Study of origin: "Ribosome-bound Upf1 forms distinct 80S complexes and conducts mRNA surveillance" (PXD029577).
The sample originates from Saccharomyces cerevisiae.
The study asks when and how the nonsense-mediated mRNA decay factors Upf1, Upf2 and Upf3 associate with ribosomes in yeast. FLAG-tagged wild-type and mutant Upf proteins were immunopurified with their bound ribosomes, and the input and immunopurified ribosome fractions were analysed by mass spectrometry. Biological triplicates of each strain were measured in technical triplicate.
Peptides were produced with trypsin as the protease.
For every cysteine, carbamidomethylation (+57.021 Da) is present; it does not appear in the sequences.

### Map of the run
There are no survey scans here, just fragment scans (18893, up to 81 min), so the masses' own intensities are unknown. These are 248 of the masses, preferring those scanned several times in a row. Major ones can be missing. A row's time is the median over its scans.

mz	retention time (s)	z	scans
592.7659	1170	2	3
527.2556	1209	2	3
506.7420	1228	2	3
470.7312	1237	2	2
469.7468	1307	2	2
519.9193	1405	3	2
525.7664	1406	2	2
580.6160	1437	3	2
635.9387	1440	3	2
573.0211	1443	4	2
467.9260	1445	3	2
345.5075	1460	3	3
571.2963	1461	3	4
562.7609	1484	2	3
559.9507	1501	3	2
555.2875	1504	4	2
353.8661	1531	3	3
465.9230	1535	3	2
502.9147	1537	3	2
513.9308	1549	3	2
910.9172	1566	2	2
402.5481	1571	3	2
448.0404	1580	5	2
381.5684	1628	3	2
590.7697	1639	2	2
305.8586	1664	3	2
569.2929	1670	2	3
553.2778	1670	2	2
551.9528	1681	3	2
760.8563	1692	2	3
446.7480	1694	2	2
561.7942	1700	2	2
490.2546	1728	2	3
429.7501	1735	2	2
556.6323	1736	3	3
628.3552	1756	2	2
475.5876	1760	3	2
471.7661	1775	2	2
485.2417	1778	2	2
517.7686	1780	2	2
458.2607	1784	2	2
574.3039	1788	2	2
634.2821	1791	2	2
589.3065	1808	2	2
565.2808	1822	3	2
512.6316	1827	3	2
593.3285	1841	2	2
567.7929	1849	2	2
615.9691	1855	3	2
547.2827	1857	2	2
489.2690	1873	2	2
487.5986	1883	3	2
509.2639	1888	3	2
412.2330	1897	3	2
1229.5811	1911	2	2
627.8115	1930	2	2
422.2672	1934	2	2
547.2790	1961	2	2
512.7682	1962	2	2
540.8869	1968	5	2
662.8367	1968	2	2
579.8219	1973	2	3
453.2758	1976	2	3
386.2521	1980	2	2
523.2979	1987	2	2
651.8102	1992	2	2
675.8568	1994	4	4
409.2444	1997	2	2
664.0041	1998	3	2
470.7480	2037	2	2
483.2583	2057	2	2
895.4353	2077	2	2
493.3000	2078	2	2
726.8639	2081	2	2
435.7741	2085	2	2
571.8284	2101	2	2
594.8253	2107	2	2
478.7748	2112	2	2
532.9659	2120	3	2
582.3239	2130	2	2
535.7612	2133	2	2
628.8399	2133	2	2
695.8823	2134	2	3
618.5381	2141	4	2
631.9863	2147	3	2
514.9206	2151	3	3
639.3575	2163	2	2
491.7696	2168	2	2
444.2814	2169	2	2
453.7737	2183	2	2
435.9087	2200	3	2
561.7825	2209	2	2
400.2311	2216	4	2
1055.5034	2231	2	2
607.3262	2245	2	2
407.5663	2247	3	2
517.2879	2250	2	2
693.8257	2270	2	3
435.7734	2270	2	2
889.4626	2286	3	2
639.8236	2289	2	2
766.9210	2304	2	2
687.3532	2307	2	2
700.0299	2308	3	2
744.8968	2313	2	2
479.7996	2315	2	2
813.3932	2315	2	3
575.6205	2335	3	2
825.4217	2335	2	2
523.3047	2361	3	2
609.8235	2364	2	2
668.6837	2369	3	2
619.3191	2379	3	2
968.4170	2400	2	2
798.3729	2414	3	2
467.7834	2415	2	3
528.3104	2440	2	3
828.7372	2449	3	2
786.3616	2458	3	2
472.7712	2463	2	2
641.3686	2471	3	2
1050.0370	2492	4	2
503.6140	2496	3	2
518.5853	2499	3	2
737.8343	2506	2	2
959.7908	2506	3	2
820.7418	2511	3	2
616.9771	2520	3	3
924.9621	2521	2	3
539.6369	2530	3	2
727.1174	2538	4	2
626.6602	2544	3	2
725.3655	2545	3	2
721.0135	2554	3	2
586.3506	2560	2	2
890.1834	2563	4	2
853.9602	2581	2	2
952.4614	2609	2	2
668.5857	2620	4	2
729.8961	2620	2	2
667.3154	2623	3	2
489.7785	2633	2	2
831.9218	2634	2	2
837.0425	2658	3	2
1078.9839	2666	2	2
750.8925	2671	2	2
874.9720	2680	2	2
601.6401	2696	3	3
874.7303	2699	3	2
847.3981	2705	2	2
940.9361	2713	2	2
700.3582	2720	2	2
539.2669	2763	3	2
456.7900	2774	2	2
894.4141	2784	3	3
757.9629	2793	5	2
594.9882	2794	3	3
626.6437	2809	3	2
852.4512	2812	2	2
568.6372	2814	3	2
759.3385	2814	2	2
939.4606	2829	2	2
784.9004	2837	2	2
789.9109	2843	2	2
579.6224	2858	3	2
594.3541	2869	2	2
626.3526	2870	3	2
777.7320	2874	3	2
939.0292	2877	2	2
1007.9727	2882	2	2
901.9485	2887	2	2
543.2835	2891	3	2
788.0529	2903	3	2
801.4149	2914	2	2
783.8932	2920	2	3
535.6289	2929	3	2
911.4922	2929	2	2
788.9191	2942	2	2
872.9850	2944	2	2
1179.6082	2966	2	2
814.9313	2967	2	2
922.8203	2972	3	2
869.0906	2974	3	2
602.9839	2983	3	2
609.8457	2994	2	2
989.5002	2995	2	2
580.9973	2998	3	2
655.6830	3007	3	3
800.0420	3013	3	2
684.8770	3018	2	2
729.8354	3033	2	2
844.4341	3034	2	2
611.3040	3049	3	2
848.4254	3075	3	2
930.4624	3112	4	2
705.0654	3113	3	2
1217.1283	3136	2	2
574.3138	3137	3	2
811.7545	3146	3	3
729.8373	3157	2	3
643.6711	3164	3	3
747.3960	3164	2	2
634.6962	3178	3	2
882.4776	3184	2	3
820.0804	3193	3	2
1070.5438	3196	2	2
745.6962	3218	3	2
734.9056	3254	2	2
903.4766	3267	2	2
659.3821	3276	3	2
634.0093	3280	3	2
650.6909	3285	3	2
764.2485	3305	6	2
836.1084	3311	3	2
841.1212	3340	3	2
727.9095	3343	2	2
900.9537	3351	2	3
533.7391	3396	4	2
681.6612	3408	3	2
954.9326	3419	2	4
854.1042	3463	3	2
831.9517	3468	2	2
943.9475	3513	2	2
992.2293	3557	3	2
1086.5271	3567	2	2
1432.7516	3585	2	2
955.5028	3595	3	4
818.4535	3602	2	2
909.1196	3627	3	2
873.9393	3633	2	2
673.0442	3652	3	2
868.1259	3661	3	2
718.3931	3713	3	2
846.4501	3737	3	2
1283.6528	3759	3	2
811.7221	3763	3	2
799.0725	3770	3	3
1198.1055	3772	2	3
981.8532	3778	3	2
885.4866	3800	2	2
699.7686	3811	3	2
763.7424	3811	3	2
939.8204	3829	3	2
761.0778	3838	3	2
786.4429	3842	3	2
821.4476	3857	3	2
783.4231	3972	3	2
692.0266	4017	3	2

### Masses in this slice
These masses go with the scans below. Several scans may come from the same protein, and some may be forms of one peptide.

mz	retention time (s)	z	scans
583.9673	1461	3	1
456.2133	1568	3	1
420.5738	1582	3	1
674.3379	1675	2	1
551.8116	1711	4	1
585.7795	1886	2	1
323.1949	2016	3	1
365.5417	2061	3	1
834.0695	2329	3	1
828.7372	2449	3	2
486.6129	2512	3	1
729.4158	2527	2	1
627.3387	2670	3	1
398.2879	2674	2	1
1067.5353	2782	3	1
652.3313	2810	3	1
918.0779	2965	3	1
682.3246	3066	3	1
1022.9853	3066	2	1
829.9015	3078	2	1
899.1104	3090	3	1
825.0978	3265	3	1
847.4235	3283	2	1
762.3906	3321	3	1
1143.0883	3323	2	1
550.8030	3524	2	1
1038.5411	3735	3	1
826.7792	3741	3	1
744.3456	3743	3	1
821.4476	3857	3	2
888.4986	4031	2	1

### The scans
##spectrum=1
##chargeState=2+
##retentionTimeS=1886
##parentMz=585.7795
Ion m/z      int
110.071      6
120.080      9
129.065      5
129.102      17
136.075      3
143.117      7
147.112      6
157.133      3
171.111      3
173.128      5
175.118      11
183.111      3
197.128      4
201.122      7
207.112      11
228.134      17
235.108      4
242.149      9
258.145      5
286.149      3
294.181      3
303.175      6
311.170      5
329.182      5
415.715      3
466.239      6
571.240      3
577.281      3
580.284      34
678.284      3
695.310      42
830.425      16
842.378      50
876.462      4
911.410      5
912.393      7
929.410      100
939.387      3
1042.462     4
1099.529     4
Peptide call: AGLSFDNYQR
Posterior probability: 0.99
Lower-ranked matches: -
Protein: Proteasome subunit beta type-2 (PUP1, P25043)
Interpreted peaks:
175.12  y1
303.18  y2
466.24  y3
580.28  y4
695.31  y5
842.38  y6
929.41  y7
1099.53  y9
129.07  b2
242.15  b3
329.18  b4
286.15  y2-17
678.28  y5-17
911.41  y7-18
912.39  y7-17
311.17  b4-18
143.12  GL-28 internal
171.11  GL internal
173.13  LS-28 internal
183.11  LS-18 internal
201.12  LS internal
207.11  SF-28 internal
235.11  SF internal
258.15  GLS internal
120.08  immonium F
136.08  immonium Y

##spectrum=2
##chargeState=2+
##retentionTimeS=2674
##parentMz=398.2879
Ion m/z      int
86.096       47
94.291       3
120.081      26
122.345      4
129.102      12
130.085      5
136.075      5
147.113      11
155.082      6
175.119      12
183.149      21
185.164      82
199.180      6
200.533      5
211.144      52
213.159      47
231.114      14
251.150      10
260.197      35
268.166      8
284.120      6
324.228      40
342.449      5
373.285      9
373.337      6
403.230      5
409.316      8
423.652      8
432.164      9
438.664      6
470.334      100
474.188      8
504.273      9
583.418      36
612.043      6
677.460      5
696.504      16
Peptide call: VLIPLLK
Posterior probability: 0.99
Lower-ranked matches: -
Protein: Protein LDB17 (LDB17, Q12342)
Interpreted peaks:
147.11  y1
260.20  y2
373.29  y3
470.33  y4
583.42  y5
696.50  y6
213.16  b2
129.10  y1-18
130.09  y1-17
185.16  a2
183.15  IP-28 internal
211.14  IP internal
324.23  LIP internal
86.10  immonium L/I

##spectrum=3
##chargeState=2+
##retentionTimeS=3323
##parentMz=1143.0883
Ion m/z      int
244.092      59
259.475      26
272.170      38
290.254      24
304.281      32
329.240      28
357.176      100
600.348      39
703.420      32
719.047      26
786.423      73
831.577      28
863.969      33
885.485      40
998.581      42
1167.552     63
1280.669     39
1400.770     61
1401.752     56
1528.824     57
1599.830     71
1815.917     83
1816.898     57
Peptide call: NELLSEAQSSDILVWNLTPR
Posterior probability: 0.99
Lower-ranked matches: -
Protein: Sulfate adenylyltransferase (MET3, P08536)
Interpreted peaks:
272.17  y2
600.35  y5
786.42  y6
885.49  y7
998.58  y8
1400.77  y12
1528.82  y13
1599.83  y14
1815.92  y16
244.09  b2
357.18  b3

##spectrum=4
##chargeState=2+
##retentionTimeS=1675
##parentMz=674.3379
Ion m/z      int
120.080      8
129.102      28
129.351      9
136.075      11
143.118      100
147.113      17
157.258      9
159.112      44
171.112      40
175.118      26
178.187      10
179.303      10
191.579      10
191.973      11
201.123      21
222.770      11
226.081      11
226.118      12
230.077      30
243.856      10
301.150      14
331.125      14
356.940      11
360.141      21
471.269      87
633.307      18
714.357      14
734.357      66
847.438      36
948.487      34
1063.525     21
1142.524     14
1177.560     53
Peptide call: AVNDTITEEVEK
Posterior probability: 0.99
Lower-ranked matches: -
Protein: Ubiquitin carboxyl-terminal hydrolase 13 (UBP13, P38187)
Interpreted peaks:
147.11  y1
633.31  y5
734.36  y6
847.44  y7
948.49  y8
1063.53  y9
1177.56  y10
171.11  b2
129.10  y1-18
143.12  a2
230.08  ND internal
331.13  NDT internal
360.14  TEE internal

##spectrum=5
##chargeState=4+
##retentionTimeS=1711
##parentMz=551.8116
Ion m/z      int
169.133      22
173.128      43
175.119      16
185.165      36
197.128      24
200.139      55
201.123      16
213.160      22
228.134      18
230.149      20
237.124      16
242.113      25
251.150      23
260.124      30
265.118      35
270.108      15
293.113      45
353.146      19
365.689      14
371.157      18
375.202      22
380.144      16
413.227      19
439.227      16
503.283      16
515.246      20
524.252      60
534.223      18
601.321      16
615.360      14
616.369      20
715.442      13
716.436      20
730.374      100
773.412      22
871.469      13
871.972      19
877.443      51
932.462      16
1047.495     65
Peptide call: VLIHPVVGLTKPGDIDHHTR
Posterior probability: 0.90
Lower-ranked matches: -
Protein: Sulfate adenylyltransferase (MET3, P08536)
Interpreted peaks:
175.12  y1
413.23  y3
1047.50  y9
524.25  y9^2
773.41  y14^2
871.47  y16^2
213.16  b2
515.25  y9-18^2
185.17  a2
270.11  PGD internal
871.97  y16^2 M+1

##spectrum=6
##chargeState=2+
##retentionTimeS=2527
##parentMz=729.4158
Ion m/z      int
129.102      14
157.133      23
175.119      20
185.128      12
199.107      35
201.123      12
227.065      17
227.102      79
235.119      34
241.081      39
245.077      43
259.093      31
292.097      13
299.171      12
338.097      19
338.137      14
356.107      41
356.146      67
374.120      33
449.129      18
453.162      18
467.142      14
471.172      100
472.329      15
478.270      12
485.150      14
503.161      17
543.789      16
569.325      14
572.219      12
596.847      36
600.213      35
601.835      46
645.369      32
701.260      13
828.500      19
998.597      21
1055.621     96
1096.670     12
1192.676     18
Peptide call: PAPHGGILQDLIAR
Posterior probability: 0.99
Lower-ranked matches: -
Protein: Sulfate adenylyltransferase (MET3, P08536)
Interpreted peaks:
175.12  y1
472.33  y4
828.50  y7
998.60  y9
1055.62  y10
1192.68  y11
596.85  y11^2
645.37  y12^2

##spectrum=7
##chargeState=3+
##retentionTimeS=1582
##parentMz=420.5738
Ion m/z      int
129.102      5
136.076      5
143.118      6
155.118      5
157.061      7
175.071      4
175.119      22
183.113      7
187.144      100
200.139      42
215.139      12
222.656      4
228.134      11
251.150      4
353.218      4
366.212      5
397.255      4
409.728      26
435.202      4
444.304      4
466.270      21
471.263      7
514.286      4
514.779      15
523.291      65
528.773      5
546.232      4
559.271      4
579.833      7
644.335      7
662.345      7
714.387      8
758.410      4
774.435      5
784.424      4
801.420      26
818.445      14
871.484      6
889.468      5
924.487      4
Peptide call: TLNISGTELRR
Posterior probability: 0.99
Lower-ranked matches: -
Protein: Sulfate adenylyltransferase (MET3, P08536)
Interpreted peaks:
175.12  y1
444.30  y3
222.66  y3^2
366.21  y6^2
818.45  y7
409.73  y7^2
466.27  y8^2
523.29  y9^2
579.83  y10^2
215.14  b2
714.39  y6-17
801.42  y7-17
514.29  y9-18^2
514.78  y9-17^2
187.14  a2
200.14  LN-28 internal
228.13  LN internal

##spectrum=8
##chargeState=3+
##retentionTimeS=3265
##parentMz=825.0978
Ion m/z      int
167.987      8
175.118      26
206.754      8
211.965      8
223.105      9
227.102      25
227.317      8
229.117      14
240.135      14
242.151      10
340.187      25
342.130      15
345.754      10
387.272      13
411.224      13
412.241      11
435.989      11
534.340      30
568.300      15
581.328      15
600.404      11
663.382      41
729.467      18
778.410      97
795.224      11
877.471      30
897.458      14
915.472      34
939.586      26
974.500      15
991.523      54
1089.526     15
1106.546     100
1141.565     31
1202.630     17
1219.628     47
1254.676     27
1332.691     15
Peptide call: EKTSIQIDPELLDNVDEFVIR
Posterior probability: 0.99
Lower-ranked matches: -
Protein: Translation initiation factor eIF2B subunit epsilon (GCD6, P32501)
Interpreted peaks:
175.12  y1
387.27  y3
534.34  y4
663.38  y5
778.41  y6
877.47  y7
991.52  y8
1106.55  y9
1219.63  y10
1332.69  y11
915.47  b8
1141.57  b10
1254.68  b11
974.50  y8-17
1089.53  y9-17
240.14  b2-18
897.46  b8-18
227.10  PE internal
229.12  ID internal
242.15  IQ internal
340.19  PEL internal
342.13  DPE internal
568.30  PELLD internal

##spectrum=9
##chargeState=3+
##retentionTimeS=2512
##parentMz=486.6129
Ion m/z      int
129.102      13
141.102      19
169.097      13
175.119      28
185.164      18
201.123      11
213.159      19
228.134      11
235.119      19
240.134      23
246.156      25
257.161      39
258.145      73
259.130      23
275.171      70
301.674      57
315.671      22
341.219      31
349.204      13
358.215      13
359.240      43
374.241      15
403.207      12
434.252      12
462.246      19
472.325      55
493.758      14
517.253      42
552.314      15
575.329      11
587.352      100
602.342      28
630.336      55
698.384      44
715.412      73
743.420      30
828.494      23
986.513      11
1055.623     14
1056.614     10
Same neutral mass as scan 6, in a different charge state and at about the same time. Shared peaks include that scan's y1, y4, y7 and y10.
Peptide call: PAPHGGILQDLIAR
Posterior probability: 0.99
Lower-ranked matches: -
Protein: Sulfate adenylyltransferase (MET3, P08536)
Interpreted peaks:
175.12  y1
246.16  y2
359.24  y3
472.33  y4
587.35  y5
715.41  y6
828.49  y7
1055.62  y10
169.10  b2
403.21  b4
517.25  b6
259.13  b6^2
630.34  b7
315.67  b7^2
743.42  b8
986.51  b10
493.76  b10^2
698.38  y6-17
349.20  y6-18^2
141.10  a2
602.34  a7
228.13  GGI internal
235.12  PH internal
341.22  GGIL internal
462.25  PHGGI internal
575.33  PHGGIL internal

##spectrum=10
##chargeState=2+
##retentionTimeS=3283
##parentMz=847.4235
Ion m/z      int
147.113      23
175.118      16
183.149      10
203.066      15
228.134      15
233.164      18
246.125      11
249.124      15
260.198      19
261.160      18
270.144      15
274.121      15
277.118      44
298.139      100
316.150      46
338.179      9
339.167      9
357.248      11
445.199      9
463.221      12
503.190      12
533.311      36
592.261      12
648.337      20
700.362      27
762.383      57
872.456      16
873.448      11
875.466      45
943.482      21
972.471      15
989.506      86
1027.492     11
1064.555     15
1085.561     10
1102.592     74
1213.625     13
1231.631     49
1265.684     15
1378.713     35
Peptide call: DSLFELNLNDCLLK
Posterior probability: 0.99
Lower-ranked matches: -
Protein: Ran GTPase-activating protein 1 (RNA1, P11745)
Interpreted peaks:
147.11  y1
260.20  y2
533.31  y4
648.34  y5
762.38  y6
875.47  y7
989.51  y8
1102.59  y9
1231.63  y10
1378.71  y11
203.07  b2
316.15  b3
463.22  b4
592.26  b5
972.47  y8-17
1085.56  y9-17
1213.63  y10-18
298.14  b3-18
228.13  LN internal
233.16  LF-28 internal
246.13  CL-28 internal
249.12  FE-28 internal
261.16  LF internal
274.12  CL internal
277.12  FE internal
503.19  LNDC internal

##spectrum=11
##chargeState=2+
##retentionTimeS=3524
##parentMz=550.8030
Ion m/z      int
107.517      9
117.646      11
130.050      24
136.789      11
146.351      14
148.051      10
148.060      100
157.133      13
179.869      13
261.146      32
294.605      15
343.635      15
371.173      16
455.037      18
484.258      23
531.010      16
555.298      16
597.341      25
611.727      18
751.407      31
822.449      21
Peptide call: APSWLLTALE
Posterior probability: 0.90
Lower-ranked matches: -
Protein: Putative tyrosine-protein phosphatase OCA1 (OCA1, P50946)
Interpreted peaks:
148.06  y1
261.15  y2
555.30  b5
130.05  y1-18
751.41  b7-18
822.45  b8-18
371.17  PSW internal
484.26  PSWL internal
597.34  PSWLL internal

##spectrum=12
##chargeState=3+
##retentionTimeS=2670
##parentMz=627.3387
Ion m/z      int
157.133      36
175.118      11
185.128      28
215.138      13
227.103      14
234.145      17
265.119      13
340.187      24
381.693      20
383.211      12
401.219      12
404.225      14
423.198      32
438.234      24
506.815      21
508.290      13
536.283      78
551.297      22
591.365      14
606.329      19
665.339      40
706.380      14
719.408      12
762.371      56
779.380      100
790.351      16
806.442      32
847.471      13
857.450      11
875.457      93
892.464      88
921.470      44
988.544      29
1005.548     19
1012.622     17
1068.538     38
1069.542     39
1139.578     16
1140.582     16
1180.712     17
Peptide call: PTSHIPELILNNFQTR
Posterior probability: 0.90
Lower-ranked matches: -
Interpreted peaks:
175.12  y1
404.23  y3
551.30  y4
665.34  y5
779.38  y6
892.46  y7
1005.55  y8
423.20  b4
536.28  b5
762.37  b7
381.69  b7^2
875.46  b8
438.23  b8^2
988.54  b9
857.45  b8-18
508.29  a5
847.47  a8
227.10  PE internal
340.19  IPE internal
Looks chimeric with: LAFDSLCLVSK, 2+, precursor 626.83. Ions: b2 185.13, y2 234.15, y5 606.33, y6 719.41, y7 806.44, y8 921.47, y9 1068.54, y10 1139.58

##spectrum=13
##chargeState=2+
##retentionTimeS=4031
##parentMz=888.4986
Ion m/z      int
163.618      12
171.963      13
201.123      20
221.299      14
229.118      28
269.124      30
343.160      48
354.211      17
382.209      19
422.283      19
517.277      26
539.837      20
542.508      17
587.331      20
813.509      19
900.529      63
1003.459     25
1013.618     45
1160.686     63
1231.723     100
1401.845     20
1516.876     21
Peptide call: YPNGIAFLSLLPLAMR
Posterior probability: 0.90
Lower-ranked matches: -
Protein: Sulfate adenylyltransferase (MET3, P08536)
Interpreted peaks:
587.33  y5
813.51  y7
900.53  y8
1013.62  y9
1160.69  y10
1231.72  y11
1401.85  y13
201.12  LS internal
269.12  PNG internal
382.21  PNGI internal

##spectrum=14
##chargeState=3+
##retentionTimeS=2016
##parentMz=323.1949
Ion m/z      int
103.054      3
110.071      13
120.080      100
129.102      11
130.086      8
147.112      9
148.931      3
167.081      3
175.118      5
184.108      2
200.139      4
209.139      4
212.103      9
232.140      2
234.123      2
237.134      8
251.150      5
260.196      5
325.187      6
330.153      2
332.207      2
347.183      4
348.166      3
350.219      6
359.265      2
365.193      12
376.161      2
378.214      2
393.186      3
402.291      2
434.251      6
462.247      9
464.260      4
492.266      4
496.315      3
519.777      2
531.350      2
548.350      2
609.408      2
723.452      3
Peptide call: FPNLHVLK
Posterior probability: 0.99
Lower-ranked matches: -
Protein: Ran GTPase-activating protein 1 (RNA1, P11745)
Interpreted peaks:
147.11  y1
260.20  y2
359.27  y3
609.41  y5
723.45  y6
129.10  y1-18
130.09  y1-17
184.11  PN-28 internal
209.14  HV-28 internal
212.10  PN internal
237.13  HV internal
251.15  LH internal
325.19  PNL internal
350.22  LHV internal
365.19  NLH internal
462.25  PNLH internal
464.26  NLHV internal
110.07  immonium H
120.08  immonium F

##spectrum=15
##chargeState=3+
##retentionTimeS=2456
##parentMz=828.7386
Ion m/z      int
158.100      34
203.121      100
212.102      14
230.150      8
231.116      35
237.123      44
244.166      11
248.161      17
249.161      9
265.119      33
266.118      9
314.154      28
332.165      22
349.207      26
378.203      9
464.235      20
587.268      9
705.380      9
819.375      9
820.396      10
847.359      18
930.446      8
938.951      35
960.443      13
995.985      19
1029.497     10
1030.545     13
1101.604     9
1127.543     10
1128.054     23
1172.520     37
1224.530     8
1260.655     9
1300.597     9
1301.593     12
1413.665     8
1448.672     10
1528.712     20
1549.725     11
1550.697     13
Peptide call: MVTYLPDEDRYAPIDQIDTTK
Posterior probability: 0.90
Lower-ranked matches: -
Protein: Sulfate adenylyltransferase (MET3, P08536)
Interpreted peaks:
248.16  y2
349.21  y3
464.24  y4
705.38  y6
1030.55  y9
938.95  y16^2
1127.54  y19^2
231.12  b2
332.17  b3
820.40  b7
230.15  y2-18
930.45  y16-17^2
314.15  b3-18
203.12  a2
237.12  TY-28 internal
265.12  TY internal
378.20  TYL internal
1128.05  y19^2 M+1

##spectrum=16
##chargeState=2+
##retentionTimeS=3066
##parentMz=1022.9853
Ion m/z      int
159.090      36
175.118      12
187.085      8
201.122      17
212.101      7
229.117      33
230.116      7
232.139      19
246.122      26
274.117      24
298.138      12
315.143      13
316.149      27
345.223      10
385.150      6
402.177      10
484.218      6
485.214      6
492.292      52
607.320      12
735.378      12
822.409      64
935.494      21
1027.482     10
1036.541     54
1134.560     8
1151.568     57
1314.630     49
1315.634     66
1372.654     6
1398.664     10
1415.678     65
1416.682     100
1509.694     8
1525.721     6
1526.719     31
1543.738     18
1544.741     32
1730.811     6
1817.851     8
Peptide call: VESWQTYDTISQDFLGR
Posterior probability: 0.99
Lower-ranked matches: -
Protein: Translation initiation factor eIF2B subunit epsilon (GCD6, P32501)
Interpreted peaks:
175.12  y1
232.14  y2
345.22  y3
492.29  y4
607.32  y5
735.38  y6
822.41  y7
935.49  y8
1036.54  y9
1151.57  y10
1314.63  y11
1415.68  y12
1543.74  y13
229.12  b2
316.15  b3
1398.66  y12-17
1525.72  y13-18
1526.72  y13-17
298.14  b3-18
484.22  b4-18
201.12  a2
246.12  SW-28 internal
274.12  SW internal
315.14  WQ internal
402.18  SWQ internal
159.09  immonium W
1315.63  y11 M+1
1416.68  y12 M+1
1544.74  y13 M+1

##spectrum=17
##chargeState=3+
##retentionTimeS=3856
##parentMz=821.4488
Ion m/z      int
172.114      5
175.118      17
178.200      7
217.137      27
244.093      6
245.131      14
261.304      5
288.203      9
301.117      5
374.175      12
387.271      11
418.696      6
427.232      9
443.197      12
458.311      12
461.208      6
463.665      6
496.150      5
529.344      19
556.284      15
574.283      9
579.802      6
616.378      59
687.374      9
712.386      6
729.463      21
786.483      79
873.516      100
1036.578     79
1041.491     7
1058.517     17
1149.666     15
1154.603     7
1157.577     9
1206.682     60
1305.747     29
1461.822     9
Peptide call: MLESILANEGVVGLYSGLSAAVLR
Posterior probability: 0.99
Lower-ranked matches: -
Protein: Mitochondrial dicarboxylate transporter (DIC1, Q06143)
Interpreted peaks:
175.12  y1
288.20  y2
387.27  y3
458.31  y4
529.34  y5
616.38  y6
729.46  y7
786.48  y8
873.52  y9
1036.58  y10
1149.67  y11
1206.68  y12
1305.75  y13
245.13  b2
374.18  b3
461.21  b4
574.28  b5
687.37  b6
1058.52  b10
1157.58  b11
443.20  b4-18
556.28  b5-18
1041.49  b10-17
217.14  a2
244.09  NE internal

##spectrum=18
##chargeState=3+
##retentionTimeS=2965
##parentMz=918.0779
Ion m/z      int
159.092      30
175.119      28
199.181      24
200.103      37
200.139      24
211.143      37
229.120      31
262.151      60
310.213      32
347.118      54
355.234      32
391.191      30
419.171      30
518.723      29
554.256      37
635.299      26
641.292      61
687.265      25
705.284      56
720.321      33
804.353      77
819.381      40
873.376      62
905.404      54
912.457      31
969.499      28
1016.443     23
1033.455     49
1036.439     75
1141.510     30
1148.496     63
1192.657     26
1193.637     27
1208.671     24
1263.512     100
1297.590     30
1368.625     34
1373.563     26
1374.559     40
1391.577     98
Peptide call: WCYPLVLDSNIQDDQTYSYESR
Posterior probability: 0.99
Lower-ranked matches: -
Protein: Translation initiation factor eIF2B subunit epsilon (GCD6, P32501)
Interpreted peaks:
175.12  y1
262.15  y2
391.19  y3
554.26  y4
641.29  y5
804.35  y6
905.40  y7
1033.46  y8
1148.50  y9
1263.51  y10
1391.58  y11
347.12  b2
720.32  b5
819.38  b6
1016.44  y8-17
1373.56  y11-18
1374.56  y11-17
211.14  PL internal
229.12  LD internal
310.21  PLV internal
159.09  immonium W

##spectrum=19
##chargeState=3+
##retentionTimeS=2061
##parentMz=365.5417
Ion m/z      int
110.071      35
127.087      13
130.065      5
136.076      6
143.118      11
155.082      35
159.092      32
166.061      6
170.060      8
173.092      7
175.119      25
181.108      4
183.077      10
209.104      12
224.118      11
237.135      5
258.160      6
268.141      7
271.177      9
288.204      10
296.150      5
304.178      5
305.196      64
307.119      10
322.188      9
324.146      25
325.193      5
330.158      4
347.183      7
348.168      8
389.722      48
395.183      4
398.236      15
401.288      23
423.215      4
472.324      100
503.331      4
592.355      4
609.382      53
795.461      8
Peptide call: EAVWHAIIR
Posterior probability: 0.99
Lower-ranked matches: -
Protein: Sulfate adenylyltransferase (MET3, P08536)
Interpreted peaks:
175.12  y1
288.20  y2
401.29  y3
472.32  y4
609.38  y5
305.20  y5^2
795.46  y6
398.24  y6^2
271.18  y2-17
592.36  y5-17
389.72  y6-17^2
183.08  b2-18
173.09  a2
181.11  HA-28 internal
209.10  HA internal
296.15  WH-28 internal
322.19  HAI internal
324.15  WH internal
395.18  WHA internal
423.22  VWH internal
110.07  immonium H
159.09  immonium W

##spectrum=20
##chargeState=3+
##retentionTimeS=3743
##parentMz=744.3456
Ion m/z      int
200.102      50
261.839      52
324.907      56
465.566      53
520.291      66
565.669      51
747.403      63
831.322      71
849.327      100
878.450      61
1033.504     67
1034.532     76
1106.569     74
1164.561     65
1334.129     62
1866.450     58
Peptide call: QAFDEEEYIDLMNIIMEK
Posterior probability: 0.90
Lower-ranked matches: -
Protein: Translation initiation factor eIF2B subunit epsilon (GCD6, P32501)
Interpreted peaks:
747.40  y6
878.45  y7
1106.57  y9
200.10  b2
849.33  b7
831.32  b7-18

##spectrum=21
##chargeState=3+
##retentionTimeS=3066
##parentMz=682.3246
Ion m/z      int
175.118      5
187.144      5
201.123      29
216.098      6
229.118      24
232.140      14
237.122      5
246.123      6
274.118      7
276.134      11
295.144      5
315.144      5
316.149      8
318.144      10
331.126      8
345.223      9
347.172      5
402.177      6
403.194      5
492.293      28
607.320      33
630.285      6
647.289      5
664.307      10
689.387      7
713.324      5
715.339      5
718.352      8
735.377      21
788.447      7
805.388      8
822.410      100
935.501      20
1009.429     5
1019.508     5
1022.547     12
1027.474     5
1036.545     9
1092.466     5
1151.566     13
Same neutral mass as scan 16, in a different charge state and at about the same time. Shared peaks include that scan's y3, y4, y5, y6, y7, y8, y9 and y10.
Peptide call: VESWQTYDTISQDFLGR
Posterior probability: 0.99
Lower-ranked matches: -
Protein: Translation initiation factor eIF2B subunit epsilon (GCD6, P32501)
Interpreted peaks:
175.12  y1
232.14  y2
345.22  y3
492.29  y4
607.32  y5
735.38  y6
822.41  y7
935.50  y8
1036.55  y9
1151.57  y10
229.12  b2
316.15  b3
630.29  b5
1009.43  b8
718.35  y6-17
805.39  y7-17
403.19  y7-17^2
1019.51  y9-17
713.32  b6-18
1092.47  b9-18
201.12  a2
216.10  SQ internal
246.12  SW-28 internal
274.12  SW internal
315.14  WQ internal
331.13  SQD internal
402.18  SWQ internal

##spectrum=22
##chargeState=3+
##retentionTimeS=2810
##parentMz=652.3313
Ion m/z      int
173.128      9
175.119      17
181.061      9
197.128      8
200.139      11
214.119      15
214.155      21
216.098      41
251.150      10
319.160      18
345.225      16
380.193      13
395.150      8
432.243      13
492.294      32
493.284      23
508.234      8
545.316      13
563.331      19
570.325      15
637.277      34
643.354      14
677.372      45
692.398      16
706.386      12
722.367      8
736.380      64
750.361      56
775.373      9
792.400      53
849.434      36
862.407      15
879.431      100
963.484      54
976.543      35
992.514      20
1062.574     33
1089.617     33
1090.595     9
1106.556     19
Peptide call: CPHLEIVNLSDNAFGLR
Posterior probability: 0.99
Lower-ranked matches: -
Protein: Ran GTPase-activating protein 1 (RNA1, P11745)
Interpreted peaks:
175.12  y1
345.23  y3
492.29  y4
563.33  y5
677.37  y6
792.40  y7
879.43  y8
992.51  y9
1106.56  y10
395.15  b3
508.23  b4
637.28  b5
750.36  b6
849.43  b7
775.37  y7-17
862.41  y8-17
722.37  a6
214.12  VN internal
251.15  HL internal
380.19  HLE internal

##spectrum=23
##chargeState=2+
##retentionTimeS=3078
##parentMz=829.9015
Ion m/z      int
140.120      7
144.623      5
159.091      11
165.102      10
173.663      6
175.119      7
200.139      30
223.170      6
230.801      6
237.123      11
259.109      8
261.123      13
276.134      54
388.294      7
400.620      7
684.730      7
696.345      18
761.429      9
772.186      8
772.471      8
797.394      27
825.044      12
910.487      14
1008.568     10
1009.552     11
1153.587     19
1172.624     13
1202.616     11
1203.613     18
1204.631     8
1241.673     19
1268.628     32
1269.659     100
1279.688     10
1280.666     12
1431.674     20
Peptide call: NLYDGWITPNFYR
Posterior probability: 0.99
Lower-ranked matches: -
Protein: Transmembrane 9 superfamily member 3 (TMN3, P40071)
Interpreted peaks:
175.12  y1
696.35  y5
797.39  y6
910.49  y7
1153.59  y9
1268.63  y10
1431.67  y11
200.14  a2
159.09  immonium W

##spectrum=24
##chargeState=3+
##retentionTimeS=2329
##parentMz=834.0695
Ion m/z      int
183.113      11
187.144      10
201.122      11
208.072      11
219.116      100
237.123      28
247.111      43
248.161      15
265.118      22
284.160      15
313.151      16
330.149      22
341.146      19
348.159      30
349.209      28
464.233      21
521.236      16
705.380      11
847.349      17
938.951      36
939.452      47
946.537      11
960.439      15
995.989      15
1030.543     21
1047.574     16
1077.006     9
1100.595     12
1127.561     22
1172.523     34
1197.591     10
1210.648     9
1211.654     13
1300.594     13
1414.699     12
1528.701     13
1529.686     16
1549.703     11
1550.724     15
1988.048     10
Relative to scan 15, the neutral mass is about 15.99 Da heavier. The peaks in common include that scan's y2, y3, y4, y6, y9 and y16^2. Shifted by that mass: that scan's b2 to 247.11, b3 to 348.16.
Peptide call: M[+15.9949]VTYLPDEDRYAPIDQIDTTK
Posterior probability: 0.90
Lower-ranked matches: -
Protein: Sulfate adenylyltransferase (MET3, P08536)
Interpreted peaks:
248.16  y2
349.21  y3
464.23  y4
705.38  y6
1030.54  y9
938.95  y16^2
247.11  b2
348.16  b3
183.11  b2-64
284.16  b3-64
330.15  b3-18
1549.70  b13-18
219.12  a2
201.12  VT internal
237.12  TY-28 internal
265.12  TY internal
939.45  y16^2 M+1

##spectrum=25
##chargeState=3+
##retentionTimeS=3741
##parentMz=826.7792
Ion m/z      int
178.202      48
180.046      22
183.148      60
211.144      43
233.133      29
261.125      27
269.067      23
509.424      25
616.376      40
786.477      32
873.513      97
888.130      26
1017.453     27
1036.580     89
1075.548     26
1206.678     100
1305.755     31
Compared with scan 17, the neutral mass is about 15.99 Da heavier. Shared peaks include that scan's y6, y8, y9, y10, y12 and y13. Shifted by that mass: scan 17's b2 to 261.13.
Peptide call: M[+15.9949]LESILANEGVVGLYSGLSAAVLR
Posterior probability: 0.90
Lower-ranked matches: -
Protein: Mitochondrial dicarboxylate transporter (DIC1, Q06143)
Interpreted peaks:
616.38  y6
786.48  y8
873.51  y9
1036.58  y10
1206.68  y12
1305.76  y13
261.13  b2
233.13  a2

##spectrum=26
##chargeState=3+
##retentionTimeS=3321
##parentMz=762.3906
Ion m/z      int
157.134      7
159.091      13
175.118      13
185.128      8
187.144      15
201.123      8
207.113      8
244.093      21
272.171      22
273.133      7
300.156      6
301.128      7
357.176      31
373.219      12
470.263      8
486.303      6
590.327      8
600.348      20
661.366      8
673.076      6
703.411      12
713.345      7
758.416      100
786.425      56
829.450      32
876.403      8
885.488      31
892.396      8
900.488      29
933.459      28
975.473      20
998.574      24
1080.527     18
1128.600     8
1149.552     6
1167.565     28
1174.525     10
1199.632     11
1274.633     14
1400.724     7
The same neutral mass as scan 3, in a different charge state and at about the same time. Recurring here: scan 3's b2, b3, y2, y5, y6, y7 and y8.
Peptide call: NELLSEAQSSDILVWNLTPR
Posterior probability: 0.90
Lower-ranked matches: -
Protein: Sulfate adenylyltransferase (MET3, P08536)
Interpreted peaks:
175.12  y1
272.17  y2
373.22  y3
486.30  y4
600.35  y5
786.43  y6
885.49  y7
998.57  y8
244.09  b2
357.18  b3
470.26  b4
1174.53  b11
159.09  immonium W

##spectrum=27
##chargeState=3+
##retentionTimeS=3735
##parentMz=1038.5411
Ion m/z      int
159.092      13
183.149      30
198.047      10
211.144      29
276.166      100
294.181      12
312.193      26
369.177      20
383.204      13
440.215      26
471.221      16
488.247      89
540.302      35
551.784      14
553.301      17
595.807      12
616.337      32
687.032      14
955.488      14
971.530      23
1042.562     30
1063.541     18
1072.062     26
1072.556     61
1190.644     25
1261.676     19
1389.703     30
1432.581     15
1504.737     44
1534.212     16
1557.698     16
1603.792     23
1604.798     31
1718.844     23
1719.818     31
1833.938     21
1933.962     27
Peptide call: LADGTLWTIPITLDVDEAFANQIKPDTR
Posterior probability: 0.90
Lower-ranked matches: -
Protein: Sulfate adenylyltransferase (MET3, P08536)
Interpreted peaks:
276.17  y2
488.25  y4
616.34  y5
1042.56  y9
1389.70  y12
1504.74  y13
1603.79  y14
1718.84  y15
1072.06  y19^2
971.53  b9
471.22  y4-17
1063.54  y19-17^2
440.22  b5-18
553.30  b6-18
183.15  IP-28 internal
211.14  IP internal
294.18  TIP-18 internal
312.19  TIP internal
540.30  PITLD internal
159.09  immonium W
1072.56  y19^2 M+1
1604.80  y14 M+1

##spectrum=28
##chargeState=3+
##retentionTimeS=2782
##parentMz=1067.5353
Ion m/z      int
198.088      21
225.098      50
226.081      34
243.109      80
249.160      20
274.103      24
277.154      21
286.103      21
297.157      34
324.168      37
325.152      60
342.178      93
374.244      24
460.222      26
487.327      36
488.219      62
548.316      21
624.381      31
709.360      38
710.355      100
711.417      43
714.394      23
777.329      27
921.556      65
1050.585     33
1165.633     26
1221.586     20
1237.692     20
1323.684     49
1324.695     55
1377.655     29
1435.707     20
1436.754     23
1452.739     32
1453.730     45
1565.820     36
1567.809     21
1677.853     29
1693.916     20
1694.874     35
Peptide call: QNVYLLDTSSSADIQLESADEPISHIVQK
Posterior probability: 0.90
Lower-ranked matches: -
Protein: Sulfate adenylyltransferase (MET3, P08536)
Interpreted peaks:
374.24  y3
487.33  y4
624.38  y5
711.42  y6
921.56  y8
1050.59  y9
1165.63  y10
1323.68  y12
1452.74  y13
1565.82  y14
243.11  b2
342.18  b3
1435.71  y13-17
225.10  b2-18
226.08  b2-17
324.17  b3-18
325.15  b3-17
488.22  b4-17
714.39  b6-17
249.16  YL-28 internal
274.10  SAD internal
277.15  YL internal
1324.70  y12 M+1

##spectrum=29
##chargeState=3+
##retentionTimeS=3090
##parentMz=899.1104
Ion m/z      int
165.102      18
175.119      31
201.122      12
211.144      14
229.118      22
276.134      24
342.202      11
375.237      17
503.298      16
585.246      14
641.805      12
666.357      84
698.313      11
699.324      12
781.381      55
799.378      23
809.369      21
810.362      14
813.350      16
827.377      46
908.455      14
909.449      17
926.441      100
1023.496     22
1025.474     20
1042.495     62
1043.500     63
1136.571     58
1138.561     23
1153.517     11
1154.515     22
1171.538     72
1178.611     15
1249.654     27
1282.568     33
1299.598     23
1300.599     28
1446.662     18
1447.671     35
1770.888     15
Peptide call: IDICTSHVPLIFQENFDYQSLR
Posterior probability: 0.99
Lower-ranked matches: -
Protein: Translation initiation factor eIF2B subunit epsilon (GCD6, P32501)
Interpreted peaks:
175.12  y1
375.24  y3
503.30  y4
666.36  y5
781.38  y6
1042.50  y8
1171.54  y9
1299.60  y10
1446.66  y11
229.12  b2
342.20  b3
827.38  b7
926.44  b8
1023.50  b9
1136.57  b10
1249.65  b11
1025.47  y8-17
1153.52  y9-18
1154.52  y9-17
1282.57  y10-17
809.37  b7-18
201.12  a2
799.38  a7
211.14  PL internal
276.13  FQ internal
1043.50  y8 M+1
1300.60  y10 M+1

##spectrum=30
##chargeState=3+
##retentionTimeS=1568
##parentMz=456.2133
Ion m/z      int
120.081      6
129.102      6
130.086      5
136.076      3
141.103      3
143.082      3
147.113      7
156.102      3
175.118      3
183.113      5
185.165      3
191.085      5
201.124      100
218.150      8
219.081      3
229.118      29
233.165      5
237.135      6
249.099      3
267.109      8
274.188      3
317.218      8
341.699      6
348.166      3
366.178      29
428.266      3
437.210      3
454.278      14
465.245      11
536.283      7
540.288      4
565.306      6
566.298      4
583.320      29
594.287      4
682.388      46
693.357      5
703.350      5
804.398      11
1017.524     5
Peptide call: MSMNVTYHEVR
Posterior probability: 0.90
Lower-ranked matches: -
Protein: Translation initiation factor eIF2B subunit epsilon (GCD6, P32501)
Interpreted peaks:
175.12  y1
274.19  y2
540.29  y4
703.35  y5
804.40  y6
1017.52  y8
219.08  b2
191.09  a2
136.08  immonium Y

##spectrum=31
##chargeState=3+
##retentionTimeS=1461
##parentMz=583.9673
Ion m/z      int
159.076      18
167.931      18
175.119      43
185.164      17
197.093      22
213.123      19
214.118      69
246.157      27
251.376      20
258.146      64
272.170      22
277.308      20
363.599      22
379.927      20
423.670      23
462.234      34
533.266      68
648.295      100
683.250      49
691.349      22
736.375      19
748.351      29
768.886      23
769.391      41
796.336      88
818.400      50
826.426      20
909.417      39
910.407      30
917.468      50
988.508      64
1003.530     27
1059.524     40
Peptide call: VNVGPSHAAVAVDASEAR
Posterior probability: 0.99
Lower-ranked matches: -
Protein: Manganese transporter SMF1 (SMF1, P38925)
Interpreted peaks:
175.12  y1
246.16  y2
462.23  y4
533.27  y5
648.30  y6
818.40  y8
917.47  y9
988.51  y10
1059.52  y11
768.89  y16^2
214.12  b2
691.35  b7
1003.53  b11
197.09  b2-17
159.08  AS internal
769.39  y16^2 M+1

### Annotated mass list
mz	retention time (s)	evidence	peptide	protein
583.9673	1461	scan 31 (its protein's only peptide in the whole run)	VNVGPSHAAVAVDASEAR	SMF1 (rests on one peptide)
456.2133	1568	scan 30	MSMNVTYHEVR	GCD6
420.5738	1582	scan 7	TLNISGTELRR	MET3
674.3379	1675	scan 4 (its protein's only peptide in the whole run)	AVNDTITEEVEK	UBP13 (rests on one peptide)
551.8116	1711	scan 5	VLIHPVVGLTKPGDIDHHTR	MET3
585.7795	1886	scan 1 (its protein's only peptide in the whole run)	AGLSFDNYQR	PUP1 (rests on one peptide)
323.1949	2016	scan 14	FPNLHVLK	RNA1
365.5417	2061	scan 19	EAVWHAIIR	MET3
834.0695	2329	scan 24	M[+15.9949]VTYLPDEDRYAPIDQIDTTK	MET3
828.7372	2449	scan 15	MVTYLPDEDRYAPIDQIDTTK	MET3
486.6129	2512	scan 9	PAPHGGILQDLIAR	MET3
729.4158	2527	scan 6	PAPHGGILQDLIAR	MET3
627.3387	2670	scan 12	PTSHIPELILNNFQTR	-
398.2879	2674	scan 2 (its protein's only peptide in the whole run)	VLIPLLK	LDB17 (rests on one peptide)
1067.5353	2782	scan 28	QNVYLLDTSSSADIQLESADEPISHIVQK	MET3
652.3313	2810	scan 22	CPHLEIVNLSDNAFGLR	RNA1
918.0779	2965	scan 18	WCYPLVLDSNIQDDQTYSYESR	GCD6
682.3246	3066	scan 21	VESWQTYDTISQDFLGR	GCD6
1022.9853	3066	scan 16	VESWQTYDTISQDFLGR	GCD6
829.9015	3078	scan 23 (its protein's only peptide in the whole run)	NLYDGWITPNFYR	TMN3 (rests on one peptide)
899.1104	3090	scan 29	IDICTSHVPLIFQENFDYQSLR	GCD6
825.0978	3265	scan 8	EKTSIQIDPELLDNVDEFVIR	GCD6
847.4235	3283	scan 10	DSLFELNLNDCLLK	RNA1
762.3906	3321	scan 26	NELLSEAQSSDILVWNLTPR	MET3
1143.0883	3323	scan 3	NELLSEAQSSDILVWNLTPR	MET3
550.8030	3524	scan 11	APSWLLTALE	OCA1
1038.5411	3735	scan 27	LADGTLWTIPITLDVDEAFANQIKPDTR	MET3
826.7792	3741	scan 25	M[+15.9949]LESILANEGVVGLYSGLSAAVLR	DIC1
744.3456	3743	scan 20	QAFDEEEYIDLMNIIMEK	GCD6
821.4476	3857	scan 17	MLESILANEGVVGLYSGLSAAVLR	DIC1
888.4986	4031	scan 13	YPNGIAFLSLLPLAMR	MET3

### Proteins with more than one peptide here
- Scans 3, 5, 6, 7, 9, 13, 15, 19, 24, 26, 27 and 28: 9 peptides of Sulfate adenylyltransferase (MET3, P08536). These scans cover residues 2-15, 21-40, 74-101, 219-238, 249-264, 270-278, 330-350, 353-363 and 470-498 of its 511 residues.
- Scans 8, 16, 18, 20, 21, 29 and 30: 6 peptides of Translation initiation factor eIF2B subunit epsilon (GCD6, P32501). These scans cover residues 207-227, 235-256, 285-323, 575-585 and 625-642 of its 712 residues.
- Scans 10, 14 and 22: 3 peptides of Ran GTPase-activating protein 1 (RNA1, P11745). These scans cover residues 107-123, 260-273 and 289-296 of its 407 residues.